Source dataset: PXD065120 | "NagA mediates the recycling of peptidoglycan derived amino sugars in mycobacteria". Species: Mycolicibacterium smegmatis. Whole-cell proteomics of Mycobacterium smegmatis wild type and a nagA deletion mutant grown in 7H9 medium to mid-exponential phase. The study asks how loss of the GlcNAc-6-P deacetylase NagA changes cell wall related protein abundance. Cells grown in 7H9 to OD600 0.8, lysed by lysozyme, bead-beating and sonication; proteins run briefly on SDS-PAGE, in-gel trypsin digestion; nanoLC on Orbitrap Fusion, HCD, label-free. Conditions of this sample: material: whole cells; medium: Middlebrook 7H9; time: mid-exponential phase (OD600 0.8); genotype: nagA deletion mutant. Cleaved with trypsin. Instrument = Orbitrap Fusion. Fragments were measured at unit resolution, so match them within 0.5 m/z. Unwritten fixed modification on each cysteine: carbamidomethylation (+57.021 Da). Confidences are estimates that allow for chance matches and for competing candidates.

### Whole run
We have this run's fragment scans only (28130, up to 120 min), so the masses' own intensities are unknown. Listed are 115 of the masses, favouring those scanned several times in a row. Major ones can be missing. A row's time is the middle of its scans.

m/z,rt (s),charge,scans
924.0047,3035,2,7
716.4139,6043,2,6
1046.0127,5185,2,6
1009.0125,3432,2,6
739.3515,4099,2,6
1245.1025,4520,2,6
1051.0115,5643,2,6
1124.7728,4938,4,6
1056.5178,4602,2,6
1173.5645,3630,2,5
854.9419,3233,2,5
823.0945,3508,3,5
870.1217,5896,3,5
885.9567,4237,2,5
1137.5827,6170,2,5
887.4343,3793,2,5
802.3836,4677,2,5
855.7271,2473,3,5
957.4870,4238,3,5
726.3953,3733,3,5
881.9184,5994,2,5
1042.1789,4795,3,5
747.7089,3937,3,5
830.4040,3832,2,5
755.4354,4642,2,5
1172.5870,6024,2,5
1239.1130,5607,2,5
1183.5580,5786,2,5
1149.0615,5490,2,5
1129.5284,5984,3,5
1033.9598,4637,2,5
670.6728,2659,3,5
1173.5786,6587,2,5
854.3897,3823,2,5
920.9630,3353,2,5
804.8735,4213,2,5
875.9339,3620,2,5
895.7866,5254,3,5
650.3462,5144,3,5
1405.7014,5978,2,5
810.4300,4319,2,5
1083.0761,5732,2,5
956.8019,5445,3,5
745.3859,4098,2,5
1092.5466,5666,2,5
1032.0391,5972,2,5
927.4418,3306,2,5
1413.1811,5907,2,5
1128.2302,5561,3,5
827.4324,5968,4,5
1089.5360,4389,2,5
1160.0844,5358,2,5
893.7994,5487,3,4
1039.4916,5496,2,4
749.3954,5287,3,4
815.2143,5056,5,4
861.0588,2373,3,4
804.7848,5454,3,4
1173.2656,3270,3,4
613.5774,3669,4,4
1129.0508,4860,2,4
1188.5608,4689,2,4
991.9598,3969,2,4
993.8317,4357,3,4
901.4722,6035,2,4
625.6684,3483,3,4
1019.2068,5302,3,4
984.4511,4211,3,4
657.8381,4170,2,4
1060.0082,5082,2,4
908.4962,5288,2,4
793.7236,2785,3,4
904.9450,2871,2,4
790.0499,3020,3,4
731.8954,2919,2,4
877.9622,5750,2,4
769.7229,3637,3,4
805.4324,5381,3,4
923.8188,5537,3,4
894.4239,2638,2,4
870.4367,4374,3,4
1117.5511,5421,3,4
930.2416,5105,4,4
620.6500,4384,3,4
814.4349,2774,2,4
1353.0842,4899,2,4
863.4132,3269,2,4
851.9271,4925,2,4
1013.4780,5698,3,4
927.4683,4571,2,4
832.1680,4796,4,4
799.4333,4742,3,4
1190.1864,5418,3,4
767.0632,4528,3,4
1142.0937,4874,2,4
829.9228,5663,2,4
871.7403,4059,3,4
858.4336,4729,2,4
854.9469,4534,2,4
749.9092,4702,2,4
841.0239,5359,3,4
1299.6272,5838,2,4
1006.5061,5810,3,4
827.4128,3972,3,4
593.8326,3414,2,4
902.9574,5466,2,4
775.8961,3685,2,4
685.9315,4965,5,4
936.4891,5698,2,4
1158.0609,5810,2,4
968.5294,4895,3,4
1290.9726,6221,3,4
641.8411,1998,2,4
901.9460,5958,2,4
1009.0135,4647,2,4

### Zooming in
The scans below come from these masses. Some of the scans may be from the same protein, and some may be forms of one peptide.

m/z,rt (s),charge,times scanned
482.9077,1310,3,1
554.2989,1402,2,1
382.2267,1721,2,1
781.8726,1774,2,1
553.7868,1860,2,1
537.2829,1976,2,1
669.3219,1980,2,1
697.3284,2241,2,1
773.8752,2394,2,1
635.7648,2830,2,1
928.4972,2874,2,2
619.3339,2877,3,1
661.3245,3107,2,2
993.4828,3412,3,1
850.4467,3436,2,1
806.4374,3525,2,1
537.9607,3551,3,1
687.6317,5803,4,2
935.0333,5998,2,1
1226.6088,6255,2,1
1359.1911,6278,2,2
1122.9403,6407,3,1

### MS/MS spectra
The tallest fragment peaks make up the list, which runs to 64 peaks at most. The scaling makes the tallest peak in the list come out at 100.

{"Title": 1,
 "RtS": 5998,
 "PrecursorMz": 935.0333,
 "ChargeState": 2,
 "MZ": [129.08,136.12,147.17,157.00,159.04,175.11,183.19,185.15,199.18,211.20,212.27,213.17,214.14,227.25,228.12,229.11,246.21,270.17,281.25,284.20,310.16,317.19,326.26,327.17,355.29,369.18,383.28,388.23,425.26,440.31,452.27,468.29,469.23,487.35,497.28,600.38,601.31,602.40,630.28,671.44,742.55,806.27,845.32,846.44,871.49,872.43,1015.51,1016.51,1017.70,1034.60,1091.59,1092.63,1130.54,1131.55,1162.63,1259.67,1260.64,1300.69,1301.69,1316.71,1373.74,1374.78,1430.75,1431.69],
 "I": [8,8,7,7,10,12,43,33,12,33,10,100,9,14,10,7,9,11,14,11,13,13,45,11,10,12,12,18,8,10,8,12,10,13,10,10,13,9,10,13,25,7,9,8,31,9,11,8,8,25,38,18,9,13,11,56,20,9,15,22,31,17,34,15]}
Fragment matches: 175.11 y_1 | 246.21 y_2 | 317.19 y_3 | 388.23 y_4 | 487.35 y_5 | 600.38 y_6 | 671.44 y_7 | 742.55 y_8 | 871.49 y_9 | 1034.60 y_10 | 1091.59 y_11 | 1162.63 y_12 | 1259.67 y_13 | 630.28 y_13^2 | 1316.71 y_14 | 1373.74 y_15 | 1430.75 y_16 | 213.17 b_2 | 326.26 b_3 | 157.00 y_1-H2O | 185.15 a_2 | 468.29 a_5 | 136.12 imm Y | 872.43 y_9 M+1 | 1092.63 y_11 M+1 | 1260.64 y_13 M+1 | 1374.78 y_15 M+1 | 1431.69 y_16 M+1
Match: IVILGGGPAGYEAALVAAAR, probability 99%
Source protein: NAD(P)H dehydrogenase (quinone) (MSMEG_1735, A0QT69)

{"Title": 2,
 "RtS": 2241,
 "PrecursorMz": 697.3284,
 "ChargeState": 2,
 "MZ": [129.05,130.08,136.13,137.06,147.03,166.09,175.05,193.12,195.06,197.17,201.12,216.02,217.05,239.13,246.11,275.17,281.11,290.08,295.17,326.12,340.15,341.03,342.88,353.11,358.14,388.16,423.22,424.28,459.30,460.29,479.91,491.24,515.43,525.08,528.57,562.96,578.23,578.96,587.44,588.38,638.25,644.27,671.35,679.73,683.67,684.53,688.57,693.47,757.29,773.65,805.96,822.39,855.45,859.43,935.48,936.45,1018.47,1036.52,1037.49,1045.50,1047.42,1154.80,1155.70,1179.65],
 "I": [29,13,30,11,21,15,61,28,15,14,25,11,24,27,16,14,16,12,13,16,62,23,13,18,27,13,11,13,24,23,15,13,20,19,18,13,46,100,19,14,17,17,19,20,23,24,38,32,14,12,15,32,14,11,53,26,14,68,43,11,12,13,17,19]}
Fragment matches: 175.05 y_1 | 693.47 y_6 | 822.39 y_7 | 935.48 y_8 | 1036.52 y_9 | 587.44 y_10^2 | 358.14 b_3 | 459.30 b_4 | 491.24 y_4-NH3 | 1018.47 y_9-H2O | 340.15 b_3-H2O | 193.12 a_2 | 688.57 prec-H2O^2 | 136.13 imm Y | 936.45 y_8 M+1 | 1037.49 y_9 M+1
Match: GYHTLENAFGER, probability 99%
Source protein: 3-hydroxybutyryl-CoA dehydrogenase (MSMEG_6791, A0R761)

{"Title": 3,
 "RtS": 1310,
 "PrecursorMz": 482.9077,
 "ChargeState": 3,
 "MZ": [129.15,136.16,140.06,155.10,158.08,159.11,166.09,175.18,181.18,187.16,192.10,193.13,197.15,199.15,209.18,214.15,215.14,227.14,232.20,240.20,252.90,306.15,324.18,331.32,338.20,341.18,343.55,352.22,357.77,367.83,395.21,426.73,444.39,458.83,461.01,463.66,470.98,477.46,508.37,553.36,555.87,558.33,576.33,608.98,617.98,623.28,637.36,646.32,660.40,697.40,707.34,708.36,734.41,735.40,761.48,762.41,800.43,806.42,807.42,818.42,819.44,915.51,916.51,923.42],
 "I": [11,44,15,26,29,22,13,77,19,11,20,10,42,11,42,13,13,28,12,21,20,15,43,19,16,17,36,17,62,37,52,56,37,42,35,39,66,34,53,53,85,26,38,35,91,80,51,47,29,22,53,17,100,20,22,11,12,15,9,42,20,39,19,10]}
Fragment matches: 175.18 y_1 | 232.20 y_2 | 331.32 y_3 | 444.39 y_4 | 660.40 y_6 | 761.48 y_7 | 818.42 y_8 | 915.51 y_9 | 209.18 b_2 | 324.18 b_3 | 395.21 b_4 | 343.55 b_7^2 | 214.15 y_2-H2O | 215.14 y_2-NH3 | 800.43 y_8-H2O | 306.15 b_3-H2O | 181.18 a_2 | 762.41 y_7 M+1 | 819.44 y_8 M+1 | 916.51 y_9 M+1
Match: AHDAHPGTSELVGR, probability 99%
Source protein: 2,5-dioxovalerate dehydrogenase (MSMEG_6134, A0R5B7)

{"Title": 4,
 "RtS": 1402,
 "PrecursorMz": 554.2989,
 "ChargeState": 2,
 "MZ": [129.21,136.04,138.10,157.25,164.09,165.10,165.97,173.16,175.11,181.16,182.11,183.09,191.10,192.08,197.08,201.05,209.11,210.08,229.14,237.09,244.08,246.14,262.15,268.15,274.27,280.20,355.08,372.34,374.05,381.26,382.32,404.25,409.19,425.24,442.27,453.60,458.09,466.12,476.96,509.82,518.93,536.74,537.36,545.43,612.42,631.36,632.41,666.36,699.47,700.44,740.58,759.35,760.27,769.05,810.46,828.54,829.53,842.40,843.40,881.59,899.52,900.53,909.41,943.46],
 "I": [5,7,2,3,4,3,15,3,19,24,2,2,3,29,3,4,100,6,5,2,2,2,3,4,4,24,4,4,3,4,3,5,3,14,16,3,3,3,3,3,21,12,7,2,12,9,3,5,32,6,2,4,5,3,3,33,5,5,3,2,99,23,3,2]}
Fragment matches: 175.11 y_1 | 246.14 y_2 | 442.27 y_4 | 612.42 y_6 | 699.47 y_7 | 828.54 y_8 | 899.52 y_9 | 518.93 y_10^2 | 209.11 b_2 | 280.20 b_3 | 409.19 b_4 | 666.36 b_7 | 229.14 y_2-NH3 | 425.24 y_4-NH3 | 537.36 y_5-H2O | 810.46 y_8-H2O | 881.59 y_9-H2O | 191.10 b_2-H2O | 192.08 b_2-NH3 | 262.15 b_3-H2O | 181.16 a_2 | 381.26 a_4 | 700.44 y_7 M+1 | 829.53 y_8 M+1 | 900.53 y_9 M+1
Match: AHAESGLPVAR, probability 99%
Source protein: 2,5-dioxovalerate dehydrogenase (MSMEG_6134, A0R5B7)

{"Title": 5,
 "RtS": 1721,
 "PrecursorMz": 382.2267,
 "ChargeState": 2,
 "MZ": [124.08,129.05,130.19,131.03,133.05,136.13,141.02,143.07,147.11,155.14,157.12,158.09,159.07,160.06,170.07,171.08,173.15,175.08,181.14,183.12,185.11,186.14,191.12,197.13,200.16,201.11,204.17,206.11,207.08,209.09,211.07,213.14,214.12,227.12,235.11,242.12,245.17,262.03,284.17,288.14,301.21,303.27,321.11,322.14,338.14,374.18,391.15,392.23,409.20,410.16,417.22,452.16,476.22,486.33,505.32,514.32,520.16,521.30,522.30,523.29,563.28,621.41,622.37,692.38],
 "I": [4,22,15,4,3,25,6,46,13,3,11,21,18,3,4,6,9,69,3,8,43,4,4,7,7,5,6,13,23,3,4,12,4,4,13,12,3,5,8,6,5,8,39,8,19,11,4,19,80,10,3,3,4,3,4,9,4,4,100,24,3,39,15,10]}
Fragment matches: 175.08 y_1 | 338.14 y_2 | 409.20 y_3 | 522.30 y_4 | 621.41 y_5 | 692.38 y_6 | 143.07 b_2 | 242.12 b_3 | 157.12 y_1-H2O | 158.09 y_1-NH3 | 321.11 y_2-NH3 | 391.15 y_3-H2O | 505.32 y_4-NH3 | 136.13 imm Y | 410.16 y_3 M+1 | 523.29 y_4 M+1 | 622.37 y_5 M+1
Match: AAVIAYR, probability 99%
Source protein: 3-hydroxybutyryl-CoA dehydrogenase (MSMEG_6791, A0R761)

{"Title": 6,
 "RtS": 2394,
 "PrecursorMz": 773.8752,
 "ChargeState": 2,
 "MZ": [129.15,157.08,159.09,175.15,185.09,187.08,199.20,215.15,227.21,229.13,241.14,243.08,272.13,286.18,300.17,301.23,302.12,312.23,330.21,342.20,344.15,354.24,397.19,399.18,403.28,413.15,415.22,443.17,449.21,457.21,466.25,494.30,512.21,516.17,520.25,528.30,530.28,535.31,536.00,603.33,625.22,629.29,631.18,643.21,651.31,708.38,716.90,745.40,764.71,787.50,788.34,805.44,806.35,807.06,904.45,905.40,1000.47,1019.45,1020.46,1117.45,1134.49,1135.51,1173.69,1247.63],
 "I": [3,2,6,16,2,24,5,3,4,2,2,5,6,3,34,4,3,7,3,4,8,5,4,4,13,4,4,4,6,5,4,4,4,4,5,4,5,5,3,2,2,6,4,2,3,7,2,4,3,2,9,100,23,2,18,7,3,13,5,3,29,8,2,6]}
Fragment matches: 175.15 y_1 | 312.23 y_2 | 449.21 y_3 | 520.25 y_4 | 651.31 y_5 | 708.38 y_6 | 805.44 y_7 | 403.28 y_7^2 | 904.45 y_8 | 1019.45 y_9 | 1134.49 y_10 | 1247.63 y_11 | 745.40 y_13^2 | 187.08 b_2 | 300.17 b_3 | 413.15 b_4 | 528.30 b_5 | 643.21 b_6 | 157.08 y_1-H2O | 788.34 y_7-NH3 | 1117.45 y_10-NH3 | 625.22 b_6-H2O | 159.09 a_2 | 272.13 a_3 | 806.35 y_7 M+1 | 905.40 y_8 M+1 | 1020.46 y_9 M+1 | 1135.51 y_10 M+1
Match: GELIDDVPGMAHHR, probability 99%
Source protein: NAD(P)H dehydrogenase (quinone) (MSMEG_1735, A0QT69)

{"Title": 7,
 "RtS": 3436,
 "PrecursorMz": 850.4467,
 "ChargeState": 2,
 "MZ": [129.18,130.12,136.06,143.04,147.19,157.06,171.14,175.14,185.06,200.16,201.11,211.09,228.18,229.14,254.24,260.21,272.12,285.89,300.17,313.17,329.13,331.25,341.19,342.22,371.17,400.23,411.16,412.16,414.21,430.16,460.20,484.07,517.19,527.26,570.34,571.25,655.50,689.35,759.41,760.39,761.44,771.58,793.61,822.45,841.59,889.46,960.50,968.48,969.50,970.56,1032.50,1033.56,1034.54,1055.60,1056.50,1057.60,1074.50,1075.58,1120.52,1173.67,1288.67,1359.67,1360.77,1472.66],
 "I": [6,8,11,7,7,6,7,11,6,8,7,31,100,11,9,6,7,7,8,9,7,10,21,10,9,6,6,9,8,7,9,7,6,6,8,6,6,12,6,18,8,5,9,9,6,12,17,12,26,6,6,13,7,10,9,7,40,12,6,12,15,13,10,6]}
Fragment matches: 147.19 y_1 | 260.21 y_2 | 331.25 y_3 | 460.20 y_4 | 689.35 y_6 | 760.39 y_7 | 889.46 y_8 | 960.50 y_9 | 1074.50 y_10 | 1173.67 y_11 | 1288.67 y_12 | 1359.67 y_13 | 1472.66 y_14 | 228.18 b_2 | 341.19 b_3 | 412.16 b_4 | 527.26 b_5 | 129.18 y_1-H2O | 130.12 y_1-NH3 | 570.34 y_5-H2O | 211.09 b_2-NH3 | 200.16 a_2 | 313.17 a_3 or y_3-H2O | 841.59 prec-H2O^2 | 761.44 y_7 M+1 | 1075.58 y_10 M+1 | 1360.77 y_13 M+1
Match: VQIADVNAEATQEALK, probability 99%
Source protein: 3-hydroxybutyryl-CoA dehydrogenase (MSMEG_6791, A0R761)

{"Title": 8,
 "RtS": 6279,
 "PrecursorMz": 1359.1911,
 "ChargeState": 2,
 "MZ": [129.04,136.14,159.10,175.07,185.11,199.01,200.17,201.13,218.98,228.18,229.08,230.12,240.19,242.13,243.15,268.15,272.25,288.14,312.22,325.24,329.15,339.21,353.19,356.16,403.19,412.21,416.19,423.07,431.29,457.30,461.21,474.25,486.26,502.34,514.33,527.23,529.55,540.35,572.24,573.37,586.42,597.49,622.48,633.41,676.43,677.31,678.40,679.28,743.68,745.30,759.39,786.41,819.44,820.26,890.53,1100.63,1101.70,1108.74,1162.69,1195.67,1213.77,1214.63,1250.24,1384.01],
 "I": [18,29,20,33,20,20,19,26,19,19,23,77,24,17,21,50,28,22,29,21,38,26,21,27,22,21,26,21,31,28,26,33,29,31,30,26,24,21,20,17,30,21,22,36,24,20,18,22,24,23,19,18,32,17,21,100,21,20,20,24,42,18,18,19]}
Fragment matches: 175.07 y_1 | 633.41 y_6 | 819.44 y_8 | 890.53 y_9 | 1100.63 y_11 | 1213.77 y_12 | 1384.01 y_14 | 230.12 b_2 | 329.15 b_3 | 759.39 b_7 | 474.25 y_4-NH3 | 312.22 b_3-NH3 | 136.14 imm Y | 820.26 y_8 M+1 | 1101.70 y_11 M+1 | 1214.63 y_12 M+1
Match: TQVPGIYAAGDCTGLLPLASVAAMQGR, probability 90%
Source protein: NAD(P)H dehydrogenase (quinone) (MSMEG_1735, A0QT69)

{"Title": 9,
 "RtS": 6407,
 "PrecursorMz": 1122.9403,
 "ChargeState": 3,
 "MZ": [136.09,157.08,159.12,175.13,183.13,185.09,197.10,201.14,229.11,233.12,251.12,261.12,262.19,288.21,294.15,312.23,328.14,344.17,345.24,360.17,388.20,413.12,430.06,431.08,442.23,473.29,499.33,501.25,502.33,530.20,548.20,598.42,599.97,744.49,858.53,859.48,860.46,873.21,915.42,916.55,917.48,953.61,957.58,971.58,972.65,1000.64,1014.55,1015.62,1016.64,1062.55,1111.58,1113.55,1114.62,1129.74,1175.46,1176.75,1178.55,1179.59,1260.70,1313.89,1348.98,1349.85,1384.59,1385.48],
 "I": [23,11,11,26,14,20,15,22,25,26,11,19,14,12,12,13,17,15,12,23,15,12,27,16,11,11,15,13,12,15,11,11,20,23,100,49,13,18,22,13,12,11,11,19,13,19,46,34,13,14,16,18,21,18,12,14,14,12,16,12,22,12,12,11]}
Fragment matches: 175.13 y_1 | 288.21 y_2 | 201.14 y_3^2 | 744.49 y_6 | 858.53 y_7 | 971.58 y_8 | 1129.74 y_10 | 1260.70 y_11 | 1348.98 y_25^2 | 1384.59 y_26^2 | 388.20 b_5 | 501.25 b_6 | 1111.58 b_13 | 157.08 y_1-H2O | 953.61 y_8-H2O | 360.17 a_5 | 473.29 a_6 | 136.09 imm Y | 859.48 y_7 M+1 | 972.65 y_8 M+1
Match: AGGMALVAAAAARPEPIPVYAEMSAINPVFLLR, probability 99%
Source protein: 2,5-dioxovalerate dehydrogenase (MSMEG_6134, A0R5B7)

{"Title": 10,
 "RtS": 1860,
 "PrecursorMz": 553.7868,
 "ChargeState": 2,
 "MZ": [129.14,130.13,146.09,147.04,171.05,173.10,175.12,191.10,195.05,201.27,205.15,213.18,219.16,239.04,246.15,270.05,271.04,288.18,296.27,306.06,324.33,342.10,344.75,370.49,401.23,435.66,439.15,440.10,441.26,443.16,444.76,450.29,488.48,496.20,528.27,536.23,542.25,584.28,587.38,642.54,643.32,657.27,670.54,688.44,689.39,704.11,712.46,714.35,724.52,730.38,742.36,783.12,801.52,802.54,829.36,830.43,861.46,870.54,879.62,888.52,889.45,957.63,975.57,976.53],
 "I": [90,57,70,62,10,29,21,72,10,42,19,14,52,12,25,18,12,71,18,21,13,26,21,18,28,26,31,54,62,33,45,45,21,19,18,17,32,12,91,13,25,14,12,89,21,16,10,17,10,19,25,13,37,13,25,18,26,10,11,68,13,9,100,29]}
Fragment matches: 246.15 y_2 | 450.29 y_4 | 587.38 y_5 | 688.44 y_6 | 344.75 y_6^2 | 801.52 y_7 | 888.52 y_8 | 444.76 y_8^2 | 975.57 y_9 | 488.48 y_9^2 | 219.16 b_2 | 306.06 b_3 | 657.27 b_6 | 714.35 b_7 | 861.46 b_8 | 129.14 y_1-H2O | 870.54 y_8-H2O | 288.18 b_3-H2O | 401.23 b_4-H2O | 191.10 a_2 | 689.39 y_6 M+1 | 802.54 y_7 M+1 | 889.45 y_8 M+1 | 976.53 y_9 M+1
Match: MSSLTHGFVK, probability 99%
Source protein: NAD(P)H dehydrogenase (quinone) (MSMEG_1735, A0QT69)

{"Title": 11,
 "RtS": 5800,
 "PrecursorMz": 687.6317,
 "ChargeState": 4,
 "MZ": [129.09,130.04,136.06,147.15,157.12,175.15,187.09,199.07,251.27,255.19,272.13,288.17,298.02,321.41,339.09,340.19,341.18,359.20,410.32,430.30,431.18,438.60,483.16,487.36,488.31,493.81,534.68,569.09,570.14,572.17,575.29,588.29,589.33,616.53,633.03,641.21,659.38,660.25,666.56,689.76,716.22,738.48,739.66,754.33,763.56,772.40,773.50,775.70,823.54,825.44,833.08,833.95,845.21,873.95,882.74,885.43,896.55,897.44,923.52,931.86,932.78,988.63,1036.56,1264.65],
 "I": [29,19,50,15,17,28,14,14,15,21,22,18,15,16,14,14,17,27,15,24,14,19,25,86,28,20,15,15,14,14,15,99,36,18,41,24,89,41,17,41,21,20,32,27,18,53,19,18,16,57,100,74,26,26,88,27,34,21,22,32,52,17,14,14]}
Fragment matches: 175.15 y_1 | 272.13 y_2 | 359.20 y_3 | 430.30 y_4 | 487.36 y_5 | 588.29 y_6 | 659.38 y_7 | 772.40 y_8 | 885.43 y_9 | 569.09 b_11^2 | 1264.65 b_12 | 633.03 b_12^2 | 689.76 b_13^2 | 739.66 b_14^2 | 493.81 b_14^3 | 775.70 b_15^2 | 833.08 b_16^2 | 882.74 b_17^2 | 931.86 b_18^2 | 988.63 b_19^2 | 157.12 y_1-H2O | 255.19 y_2-NH3 | 341.18 b_3 or y_3-H2O | 488.31 y_5 M+1 | 589.33 y_6 M+1 | 660.25 y_7 M+1 | 773.50 y_8 M+1
Match: IKVTGHDGTVQQLTADVVLIATGASPR, probability 99%
Source protein: NAD(P)H dehydrogenase (quinone) (MSMEG_1735, A0QT69)

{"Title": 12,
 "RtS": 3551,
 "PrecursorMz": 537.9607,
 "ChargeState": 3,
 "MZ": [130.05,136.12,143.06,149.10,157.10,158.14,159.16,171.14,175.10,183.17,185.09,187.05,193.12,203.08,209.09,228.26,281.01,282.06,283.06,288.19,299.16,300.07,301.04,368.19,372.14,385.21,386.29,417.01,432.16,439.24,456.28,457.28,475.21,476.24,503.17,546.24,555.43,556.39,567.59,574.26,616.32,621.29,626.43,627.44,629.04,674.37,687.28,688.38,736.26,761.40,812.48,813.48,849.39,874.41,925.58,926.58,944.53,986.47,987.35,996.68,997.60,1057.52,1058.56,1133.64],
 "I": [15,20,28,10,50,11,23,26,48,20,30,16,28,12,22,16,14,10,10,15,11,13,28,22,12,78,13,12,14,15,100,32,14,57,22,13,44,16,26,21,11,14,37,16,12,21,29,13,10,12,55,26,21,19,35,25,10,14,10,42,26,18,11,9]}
Fragment matches: 175.10 y_1 | 288.19 y_2 | 385.21 y_3 | 193.12 y_3^2 | 456.28 y_4 | 555.43 y_5 | 626.43 y_6 | 812.48 y_8 | 925.58 y_9 | 996.68 y_10 | 1133.64 y_11 | 567.59 y_11^2 | 185.09 b_2 | 616.32 b_5 | 687.28 b_6 | 986.47 b_9 | 1057.52 b_10 | 368.19 y_3-NH3 | 439.24 y_4-NH3 | 157.10 a_2 or y_1-H2O | 136.12 imm Y | 386.29 y_3 M+1 | 457.28 y_4 M+1 | 556.39 y_5 M+1 | 627.44 y_6 M+1 | 688.38 b_6 M+1 | 813.48 y_8 M+1 | 926.58 y_9 M+1 | 987.35 b_9 M+1 | 997.60 y_10 M+1 | 1058.56 b_10 M+1
Match: IAMYHALGEAVAPIR, probability 99%
Source protein: NAD(P)H dehydrogenase (quinone) (MSMEG_1735, A0QT69)

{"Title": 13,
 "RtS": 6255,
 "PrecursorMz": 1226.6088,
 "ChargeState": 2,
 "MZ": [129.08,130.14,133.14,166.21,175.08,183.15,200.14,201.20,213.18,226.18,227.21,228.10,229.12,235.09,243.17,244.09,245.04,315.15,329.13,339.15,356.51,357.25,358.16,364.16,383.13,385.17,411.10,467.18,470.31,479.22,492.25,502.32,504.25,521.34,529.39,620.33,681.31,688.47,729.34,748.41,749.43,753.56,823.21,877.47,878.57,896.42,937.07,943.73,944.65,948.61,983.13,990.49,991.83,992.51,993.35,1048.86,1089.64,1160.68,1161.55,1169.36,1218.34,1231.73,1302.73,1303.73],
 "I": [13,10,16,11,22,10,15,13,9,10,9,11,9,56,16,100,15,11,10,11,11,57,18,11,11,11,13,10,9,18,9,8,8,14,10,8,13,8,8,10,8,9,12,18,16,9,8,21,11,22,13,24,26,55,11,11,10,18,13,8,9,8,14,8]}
Fragment matches: 175.08 y_1 | 521.34 y_4 | 620.33 y_5 | 748.41 y_6 | 877.47 y_7 | 990.49 y_8 | 1089.64 y_9 | 1160.68 y_10 | 1231.73 y_11 | 1302.73 y_12 | 943.73 y_17^2 | 1169.36 y_21^2 | 244.09 b_2 | 357.25 b_3 | 470.31 b_4 | 504.25 y_4-NH3 | 226.18 b_2-H2O | 339.15 b_3-H2O | 329.13 a_3 | 358.16 b_3 M+1 | 1161.55 y_10 M+1 | 1303.73 y_12 M+1
Match: DQILPHEDSDAAAVLEQVFAQR, probability 99%
Source protein: NAD(P)H dehydrogenase (quinone) (MSMEG_1735, A0QT69)

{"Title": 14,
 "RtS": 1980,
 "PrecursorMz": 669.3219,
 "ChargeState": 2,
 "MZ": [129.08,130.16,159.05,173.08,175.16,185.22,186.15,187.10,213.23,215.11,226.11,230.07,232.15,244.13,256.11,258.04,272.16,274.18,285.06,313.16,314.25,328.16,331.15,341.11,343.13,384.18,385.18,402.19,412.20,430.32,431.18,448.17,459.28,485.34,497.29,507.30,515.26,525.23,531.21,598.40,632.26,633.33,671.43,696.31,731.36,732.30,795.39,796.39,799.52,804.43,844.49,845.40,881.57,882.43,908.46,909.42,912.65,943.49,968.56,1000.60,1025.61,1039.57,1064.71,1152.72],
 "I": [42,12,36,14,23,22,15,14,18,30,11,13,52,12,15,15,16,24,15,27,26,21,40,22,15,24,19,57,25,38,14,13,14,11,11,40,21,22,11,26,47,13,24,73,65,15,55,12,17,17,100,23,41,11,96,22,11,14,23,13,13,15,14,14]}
Fragment matches: 175.16 y_1 | 232.15 y_2 | 448.17 y_4 | 696.31 y_6 | 795.39 y_7 | 908.46 y_8 | 1064.71 y_10 | 159.05 b_2 | 274.18 b_3 | 331.15 b_4 | 430.32 b_5 | 215.11 y_2-NH3 | 256.11 b_3-H2O | 313.16 b_4-H2O | 412.20 b_5-H2O | 525.23 b_6-H2O | 402.19 a_5 | 515.26 a_6 | 796.39 y_7 M+1 | 909.42 y_8 M+1
Match: TGDGVLVTM[Oxidation]TDGR, probability 99%
Source protein: NAD(P)H dehydrogenase (quinone) (MSMEG_1735, A0QT69)

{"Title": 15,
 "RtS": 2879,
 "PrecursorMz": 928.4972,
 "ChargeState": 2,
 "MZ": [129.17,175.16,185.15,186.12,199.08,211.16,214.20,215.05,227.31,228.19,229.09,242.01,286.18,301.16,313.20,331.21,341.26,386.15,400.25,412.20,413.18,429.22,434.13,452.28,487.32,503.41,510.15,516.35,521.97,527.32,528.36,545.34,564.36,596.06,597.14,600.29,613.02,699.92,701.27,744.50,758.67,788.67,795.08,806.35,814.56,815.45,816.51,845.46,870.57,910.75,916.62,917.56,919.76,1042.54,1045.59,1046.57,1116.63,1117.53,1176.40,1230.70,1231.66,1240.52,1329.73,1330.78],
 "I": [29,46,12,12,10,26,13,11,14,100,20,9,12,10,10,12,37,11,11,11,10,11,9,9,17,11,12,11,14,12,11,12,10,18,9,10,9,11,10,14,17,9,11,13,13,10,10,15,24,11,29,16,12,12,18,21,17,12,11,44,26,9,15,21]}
Against scan 7, the neutral mass is about 156.10 Da heavier. Shared peaks include scan 7's b_2, b_3, b_4 and b_5. Moved by the same mass: scan 7's y_3 to 487.32 (y_4 here), y_6 to 845.46 (y_7 here), y_7 to 916.62 (y_8 here), y_8 to 1045.59 (y_9 here), y_9 to 1116.63 (y_10 here).
Fragment matches: 175.16 y_1 | 487.32 y_4 | 744.50 y_6 | 845.46 y_7 | 916.62 y_8 | 1045.59 y_9 | 1116.63 y_10 | 1230.70 y_11 | 1329.73 y_12 | 758.67 y_14^2 | 228.19 b_2 | 341.26 b_3 | 412.20 b_4 | 527.32 b_5 | 1240.52 b_12 | 286.18 y_2-NH3 | 211.16 b_2-NH3 | 313.20 a_3 | 919.76 prec-H2O^2 | 917.56 y_8 M+1 | 1117.53 y_10 M+1 | 1231.66 y_11 M+1
Match: VQIADVNAEATQEALKR, probability 99%
Source protein: 3-hydroxybutyryl-CoA dehydrogenase (MSMEG_6791, A0R761)

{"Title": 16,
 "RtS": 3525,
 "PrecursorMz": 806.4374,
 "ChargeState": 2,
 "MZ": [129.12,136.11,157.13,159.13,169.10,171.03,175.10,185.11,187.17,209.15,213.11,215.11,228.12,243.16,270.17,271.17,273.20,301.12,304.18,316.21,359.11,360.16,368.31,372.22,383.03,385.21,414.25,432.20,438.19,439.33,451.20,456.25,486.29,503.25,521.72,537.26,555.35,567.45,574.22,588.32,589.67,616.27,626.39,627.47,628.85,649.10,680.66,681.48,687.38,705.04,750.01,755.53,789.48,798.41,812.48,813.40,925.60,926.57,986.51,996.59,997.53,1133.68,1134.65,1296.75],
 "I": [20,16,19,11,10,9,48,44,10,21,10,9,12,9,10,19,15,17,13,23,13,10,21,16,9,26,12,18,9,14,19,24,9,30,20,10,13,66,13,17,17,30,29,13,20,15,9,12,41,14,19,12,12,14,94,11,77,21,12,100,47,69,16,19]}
Same neutral mass as scan 12, at another charge and at about the same time. Shared peaks include that scan's y_4, y_5, y_6, y_8, y_9, y_10, y_11 and y_11^2.
Fragment matches: 175.10 y_1 | 385.21 y_3 | 456.25 y_4 | 555.35 y_5 | 626.39 y_6 | 755.53 y_7 | 812.48 y_8 | 925.60 y_9 | 996.59 y_10 | 1133.68 y_11 | 567.45 y_11^2 | 1296.75 y_12 | 649.10 y_12^2 | 750.01 y_14^2 | 185.11 b_2 | 316.21 b_3 | 616.27 b_5 | 687.38 b_6 | 986.51 b_9 | 270.17 y_2-H2O | 271.17 y_2-NH3 | 438.19 y_4-H2O | 537.26 y_5-H2O | 451.20 a_4 | 588.32 a_5 | 157.13 a_2 or y_1-H2O | 136.11 imm Y | 627.47 y_6 M+1 | 813.40 y_8 M+1 | 926.57 y_9 M+1 | 997.53 y_10 M+1 | 1134.65 y_11 M+1
Match: IAMYHALGEAVAPIR, probability 99%
Source protein: NAD(P)H dehydrogenase (quinone) (MSMEG_1735, A0QT69)

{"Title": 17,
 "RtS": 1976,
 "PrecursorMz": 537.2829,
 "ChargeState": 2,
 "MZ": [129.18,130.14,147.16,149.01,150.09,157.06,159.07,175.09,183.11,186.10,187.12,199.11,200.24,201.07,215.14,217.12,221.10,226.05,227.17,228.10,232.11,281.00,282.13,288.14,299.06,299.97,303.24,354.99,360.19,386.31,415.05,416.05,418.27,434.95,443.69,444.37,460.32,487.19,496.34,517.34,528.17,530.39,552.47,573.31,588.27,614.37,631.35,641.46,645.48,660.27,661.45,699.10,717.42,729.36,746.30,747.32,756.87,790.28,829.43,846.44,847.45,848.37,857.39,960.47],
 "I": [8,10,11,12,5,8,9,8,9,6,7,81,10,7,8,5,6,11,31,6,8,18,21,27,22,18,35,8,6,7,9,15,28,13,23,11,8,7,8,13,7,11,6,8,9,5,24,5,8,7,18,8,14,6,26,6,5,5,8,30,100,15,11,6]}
Fragment matches: 175.09 y_1 | 232.11 y_2 | 303.24 y_3 | 418.27 y_4 | 517.34 y_5 | 631.35 y_6 | 746.30 y_7 | 847.45 y_8 | 960.47 y_9 | 227.17 b_2 | 157.06 y_1-H2O | 215.14 y_2-NH3 | 614.37 y_6-NH3 | 729.36 y_7-NH3 | 829.43 y_8-H2O | 199.11 a_2 | 747.32 y_7 M+1 | 848.37 y_8 M+1
Match: LLTDNVDAGR, probability 99%
Source protein: 3-hydroxybutyryl-CoA dehydrogenase (MSMEG_6791, A0R761)

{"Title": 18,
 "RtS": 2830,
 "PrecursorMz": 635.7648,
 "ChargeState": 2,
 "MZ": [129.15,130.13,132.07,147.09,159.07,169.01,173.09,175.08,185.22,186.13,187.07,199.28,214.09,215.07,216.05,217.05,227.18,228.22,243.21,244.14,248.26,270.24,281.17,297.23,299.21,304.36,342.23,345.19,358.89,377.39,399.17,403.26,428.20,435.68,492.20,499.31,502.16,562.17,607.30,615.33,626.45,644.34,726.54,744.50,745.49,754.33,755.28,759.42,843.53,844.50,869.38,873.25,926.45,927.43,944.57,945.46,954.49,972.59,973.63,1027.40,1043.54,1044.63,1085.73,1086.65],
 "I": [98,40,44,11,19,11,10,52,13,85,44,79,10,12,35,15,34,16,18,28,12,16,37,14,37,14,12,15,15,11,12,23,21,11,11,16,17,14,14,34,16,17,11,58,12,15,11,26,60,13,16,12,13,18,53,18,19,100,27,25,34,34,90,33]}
Fragment matches: 147.09 y_1 | 248.26 y_2 | 377.39 y_3 | 492.20 y_4 | 607.30 y_5 | 304.36 y_5^2 | 754.33 y_6 | 869.38 y_7 | 926.45 y_8 | 1027.40 y_9 | 244.14 b_2 | 345.19 b_3 | 129.15 y_1-H2O | 499.31 b_5-H2O | 216.05 a_2 | 159.07 imm W
Match: GWTGDFDDETK, probability 90%
Source protein: 3-hydroxybutyryl-CoA dehydrogenase (MSMEG_6791, A0R761)

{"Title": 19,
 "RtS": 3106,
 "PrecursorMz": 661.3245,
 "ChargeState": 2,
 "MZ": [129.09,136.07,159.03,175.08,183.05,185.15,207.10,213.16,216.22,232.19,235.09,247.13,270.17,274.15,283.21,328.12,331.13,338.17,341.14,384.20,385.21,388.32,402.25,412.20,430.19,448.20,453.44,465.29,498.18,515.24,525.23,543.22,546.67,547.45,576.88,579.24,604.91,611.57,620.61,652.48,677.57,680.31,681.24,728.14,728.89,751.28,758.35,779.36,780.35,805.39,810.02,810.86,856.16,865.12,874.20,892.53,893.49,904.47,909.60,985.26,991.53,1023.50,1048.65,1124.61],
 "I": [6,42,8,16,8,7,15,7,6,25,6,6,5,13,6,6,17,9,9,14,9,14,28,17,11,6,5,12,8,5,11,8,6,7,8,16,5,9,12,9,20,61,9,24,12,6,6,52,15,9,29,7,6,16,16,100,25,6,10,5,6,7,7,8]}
Against scan 14, this peptide measures about 15.99 Da lighter. The peaks in common include scan 14's b_2, b_3, b_4, b_5, y_1, y_2 and y_4. Moved by the same mass: that scan's y_6 to 680.31, y_7 to 779.36, y_8 to 892.53, y_10 to 1048.65.
Fragment matches: 175.08 y_1 | 232.19 y_2 | 448.20 y_4 | 579.24 y_5 | 680.31 y_6 | 341.14 y_6^2 | 779.36 y_7 | 892.53 y_8 | 991.53 y_9 | 1048.65 y_10 | 159.03 b_2 | 274.15 b_3 | 331.13 b_4 | 430.19 b_5 | 543.22 b_6 | 412.20 b_5-H2O | 525.23 b_6-H2O | 402.25 a_5 | 515.24 a_6 | 652.48 prec-H2O^2 | 681.24 y_6 M+1 | 780.35 y_7 M+1 | 893.49 y_8 M+1
Match: TGDGVLVTMTDGR, probability 99%
Source protein: NAD(P)H dehydrogenase (quinone) (MSMEG_1735, A0QT69)

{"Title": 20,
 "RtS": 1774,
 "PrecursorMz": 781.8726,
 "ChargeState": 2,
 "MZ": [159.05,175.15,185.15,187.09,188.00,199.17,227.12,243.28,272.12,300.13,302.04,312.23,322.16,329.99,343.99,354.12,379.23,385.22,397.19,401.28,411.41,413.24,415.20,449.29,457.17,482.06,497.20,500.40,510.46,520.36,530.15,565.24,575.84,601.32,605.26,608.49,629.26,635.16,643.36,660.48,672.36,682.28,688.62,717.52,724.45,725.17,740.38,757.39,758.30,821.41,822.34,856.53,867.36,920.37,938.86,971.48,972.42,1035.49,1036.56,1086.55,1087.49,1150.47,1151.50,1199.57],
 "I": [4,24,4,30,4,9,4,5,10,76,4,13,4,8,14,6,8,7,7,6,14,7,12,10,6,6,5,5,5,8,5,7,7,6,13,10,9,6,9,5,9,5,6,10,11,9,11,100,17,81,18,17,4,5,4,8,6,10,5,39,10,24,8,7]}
Compared with scan 6, the neutral mass is about 15.99 Da heavier. Shared peaks include scan 6's b_2, b_3, b_4, b_6, y_1, y_2, y_3 and y_4. Moved by the same mass, divided by the ion's charge: that scan's y_6 to 724.45, y_7 to 821.41, y_7^2 to 411.41, y_9 to 1035.49, y_10 to 1150.47.
Fragment matches: 175.15 y_1 | 312.23 y_2 | 449.29 y_3 | 520.36 y_4 | 724.45 y_6 | 821.41 y_7 | 411.41 y_7^2 | 1035.49 y_9 | 1150.47 y_10 | 575.84 y_10^2 | 187.09 b_2 | 300.13 b_3 | 413.24 b_4 | 643.36 b_6 | 159.05 a_2 | 272.12 a_3 | 385.22 a_4 | 500.40 a_5 | 1086.55 a_11 | 822.34 y_7 M+1 | 1036.56 y_9 M+1 | 1151.50 y_10 M+1
Match: GELIDDVPGM[Oxidation]AHHR, probability 99%
Source protein: NAD(P)H dehydrogenase (quinone) (MSMEG_1735, A0QT69)

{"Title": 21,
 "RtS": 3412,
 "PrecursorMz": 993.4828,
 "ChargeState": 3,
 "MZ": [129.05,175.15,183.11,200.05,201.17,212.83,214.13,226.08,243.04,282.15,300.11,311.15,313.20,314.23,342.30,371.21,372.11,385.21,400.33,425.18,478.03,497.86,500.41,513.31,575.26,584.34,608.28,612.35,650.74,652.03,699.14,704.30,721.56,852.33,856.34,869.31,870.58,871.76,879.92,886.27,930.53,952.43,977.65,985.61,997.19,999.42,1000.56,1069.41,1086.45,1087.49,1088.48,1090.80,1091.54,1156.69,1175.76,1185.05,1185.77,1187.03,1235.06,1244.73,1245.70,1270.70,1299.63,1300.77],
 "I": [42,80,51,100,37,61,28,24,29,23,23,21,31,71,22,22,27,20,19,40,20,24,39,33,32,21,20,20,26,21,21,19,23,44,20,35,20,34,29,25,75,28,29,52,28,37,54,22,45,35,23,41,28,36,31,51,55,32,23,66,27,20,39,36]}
Fragment matches: 175.15 y_1 | 575.26 y_5 | 999.42 y_9 | 500.41 y_9^2 | 1086.45 y_10 | 870.58 y_16^2 | 985.61 y_18^2 | 200.05 b_2 | 313.20 b_3 | 513.31 b_5 | 612.35 b_6 | 385.21 y_3-H2O | 1069.41 y_10-NH3 | 584.34 a_6 | 1087.49 y_10 M+1
Match: AQLEAVGPNEDDKIEAPDSPQAQATLDR, probability 90%
Source protein: RNA polymerase sigma factor (sigG, I7FCQ7)

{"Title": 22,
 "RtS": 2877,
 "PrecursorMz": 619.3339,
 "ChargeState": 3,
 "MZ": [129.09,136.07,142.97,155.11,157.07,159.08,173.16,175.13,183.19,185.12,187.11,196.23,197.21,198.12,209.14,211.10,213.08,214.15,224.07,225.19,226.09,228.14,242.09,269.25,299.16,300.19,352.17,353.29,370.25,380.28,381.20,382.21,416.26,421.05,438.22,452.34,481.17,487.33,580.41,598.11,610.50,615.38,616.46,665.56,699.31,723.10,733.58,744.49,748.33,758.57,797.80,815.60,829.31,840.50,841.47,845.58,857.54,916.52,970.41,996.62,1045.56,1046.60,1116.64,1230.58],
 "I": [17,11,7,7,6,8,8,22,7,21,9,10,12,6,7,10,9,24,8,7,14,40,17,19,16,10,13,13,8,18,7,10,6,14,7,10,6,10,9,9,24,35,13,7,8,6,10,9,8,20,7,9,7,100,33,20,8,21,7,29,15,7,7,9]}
The same neutral mass as scan 15, at another charge and at about the same time. Recurring here: that scan's y_4, y_6, y_7, y_8, y_9, y_10, y_11 and y_14^2.
Fragment matches: 175.13 y_1 | 416.26 y_3 | 209.14 y_3^2 | 487.33 y_4 | 744.49 y_6 | 845.58 y_7 | 916.52 y_8 | 1045.56 y_9 | 1116.64 y_10 | 1230.58 y_11 | 615.38 y_11^2 | 665.56 y_12^2 | 723.10 y_13^2 | 758.57 y_14^2 | 228.14 b_2 | 157.07 y_1-H2O | 211.10 b_2-NH3 | 1046.60 y_9 M+1
Match: VQIADVNAEATQEALKR, probability 99%
Source protein: 3-hydroxybutyryl-CoA dehydrogenase (MSMEG_6791, A0R761)

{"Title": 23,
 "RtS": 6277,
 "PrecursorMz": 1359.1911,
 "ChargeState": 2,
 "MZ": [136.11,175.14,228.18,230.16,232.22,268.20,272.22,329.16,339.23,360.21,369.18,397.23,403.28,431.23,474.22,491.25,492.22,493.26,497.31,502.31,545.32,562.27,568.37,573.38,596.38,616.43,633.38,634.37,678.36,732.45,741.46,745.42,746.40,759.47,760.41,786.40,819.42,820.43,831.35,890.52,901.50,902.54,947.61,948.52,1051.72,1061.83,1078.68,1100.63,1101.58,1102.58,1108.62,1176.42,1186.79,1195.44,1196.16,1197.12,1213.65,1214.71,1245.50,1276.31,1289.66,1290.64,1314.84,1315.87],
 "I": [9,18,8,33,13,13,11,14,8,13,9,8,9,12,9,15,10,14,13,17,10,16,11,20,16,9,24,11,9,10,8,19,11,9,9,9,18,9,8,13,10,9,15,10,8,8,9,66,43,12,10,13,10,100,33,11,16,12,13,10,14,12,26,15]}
The same precursor as scan 8 and at about the same time. The peaks in common include that scan's b_3, b_7, y_1, y_6, y_8, y_9, y_11 and y_12.
Fragment matches: 175.14 y_1 | 232.22 y_2 | 360.21 y_3 | 491.25 y_4 | 562.27 y_5 | 633.38 y_6 | 732.45 y_7 | 819.42 y_8 | 890.52 y_9 | 1100.63 y_11 | 1213.65 y_12 | 1061.83 y_21^2 | 1195.44 y_24^2 | 230.16 b_2 | 329.16 b_3 | 596.38 b_6 | 759.47 b_7 | 901.50 b_9 | 474.22 y_4-NH3 | 741.46 b_7-H2O | 568.37 a_6 | 136.11 imm Y | 634.37 y_6 M+1 | 820.43 y_8 M+1 | 1101.58 y_11 M+1 | 1214.71 y_12 M+1
Match: TQVPGIYAAGDCTGLLPLASVAAMQGR, probability 99%
Source protein: NAD(P)H dehydrogenase (quinone) (MSMEG_1735, A0QT69)

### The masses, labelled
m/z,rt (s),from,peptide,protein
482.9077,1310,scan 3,AHDAHPGTSELVGR,"2,5-dioxovalerate dehydrogenase (A0R5B7)"
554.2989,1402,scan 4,AHAESGLPVAR,"2,5-dioxovalerate dehydrogenase (A0R5B7)"
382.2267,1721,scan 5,AAVIAYR,3-hydroxybutyryl-CoA dehydrogenase (A0R761)
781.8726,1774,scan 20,GELIDDVPGM[Oxidation]AHHR,NAD(P)H dehydrogenase (quinone) (A0QT69)
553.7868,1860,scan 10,MSSLTHGFVK,NAD(P)H dehydrogenase (quinone) (A0QT69)
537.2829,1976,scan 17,LLTDNVDAGR,3-hydroxybutyryl-CoA dehydrogenase (A0R761)
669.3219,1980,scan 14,TGDGVLVTM[Oxidation]TDGR,NAD(P)H dehydrogenase (quinone) (A0QT69)
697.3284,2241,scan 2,GYHTLENAFGER,3-hydroxybutyryl-CoA dehydrogenase (A0R761)
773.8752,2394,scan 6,GELIDDVPGMAHHR,NAD(P)H dehydrogenase (quinone) (A0QT69)
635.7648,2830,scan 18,GWTGDFDDETK,3-hydroxybutyryl-CoA dehydrogenase (A0R761)
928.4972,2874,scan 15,VQIADVNAEATQEALKR,3-hydroxybutyryl-CoA dehydrogenase (A0R761)
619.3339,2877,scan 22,VQIADVNAEATQEALKR,3-hydroxybutyryl-CoA dehydrogenase (A0R761)
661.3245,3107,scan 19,TGDGVLVTMTDGR,NAD(P)H dehydrogenase (quinone) (A0QT69)
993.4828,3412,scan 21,AQLEAVGPNEDDKIEAPDSPQAQATLDR,sigG
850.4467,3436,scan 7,VQIADVNAEATQEALK,3-hydroxybutyryl-CoA dehydrogenase (A0R761)
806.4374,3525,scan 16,IAMYHALGEAVAPIR,NAD(P)H dehydrogenase (quinone) (A0QT69)
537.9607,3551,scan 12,IAMYHALGEAVAPIR,NAD(P)H dehydrogenase (quinone) (A0QT69)
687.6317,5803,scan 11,IKVTGHDGTVQQLTADVVLIATGASPR,NAD(P)H dehydrogenase (quinone) (A0QT69)
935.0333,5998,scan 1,IVILGGGPAGYEAALVAAAR,NAD(P)H dehydrogenase (quinone) (A0QT69)
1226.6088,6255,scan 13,DQILPHEDSDAAAVLEQVFAQR,NAD(P)H dehydrogenase (quinone) (A0QT69)
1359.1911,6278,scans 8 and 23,TQVPGIYAAGDCTGLLPLASVAAMQGR,NAD(P)H dehydrogenase (quinone) (A0QT69)
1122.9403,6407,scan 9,AGGMALVAAAAARPEPIPVYAEMSAINPVFLLR,"2,5-dioxovalerate dehydrogenase (A0R5B7)"

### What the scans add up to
- Scans 1, 6, 8, 10, 11, 12, 13, 14, 16, 19, 20 and 23: 8 peptides of NAD(P)H dehydrogenase (quinone) (MSMEG_1735, A0QT69). These scans cover residues 5-24, 117-157, 215-236, 252-264, 307-348 and 394-403 of its 471 residues.
- Scans 2, 5, 7, 15, 17, 18 and 22: 6 peptides of 3-hydroxybutyryl-CoA dehydrogenase (MSMEG_6791, A0R761). These scans cover residues 30-46, 248-259, 265-274 and 282-299 of its 320 residues.
- Scans 3, 4 and 9: 3 peptides of 2,5-dioxovalerate dehydrogenase (MSMEG_6134, A0R5B7). These scans cover residues 95-105, 192-205 and 251-283 of its 532 residues.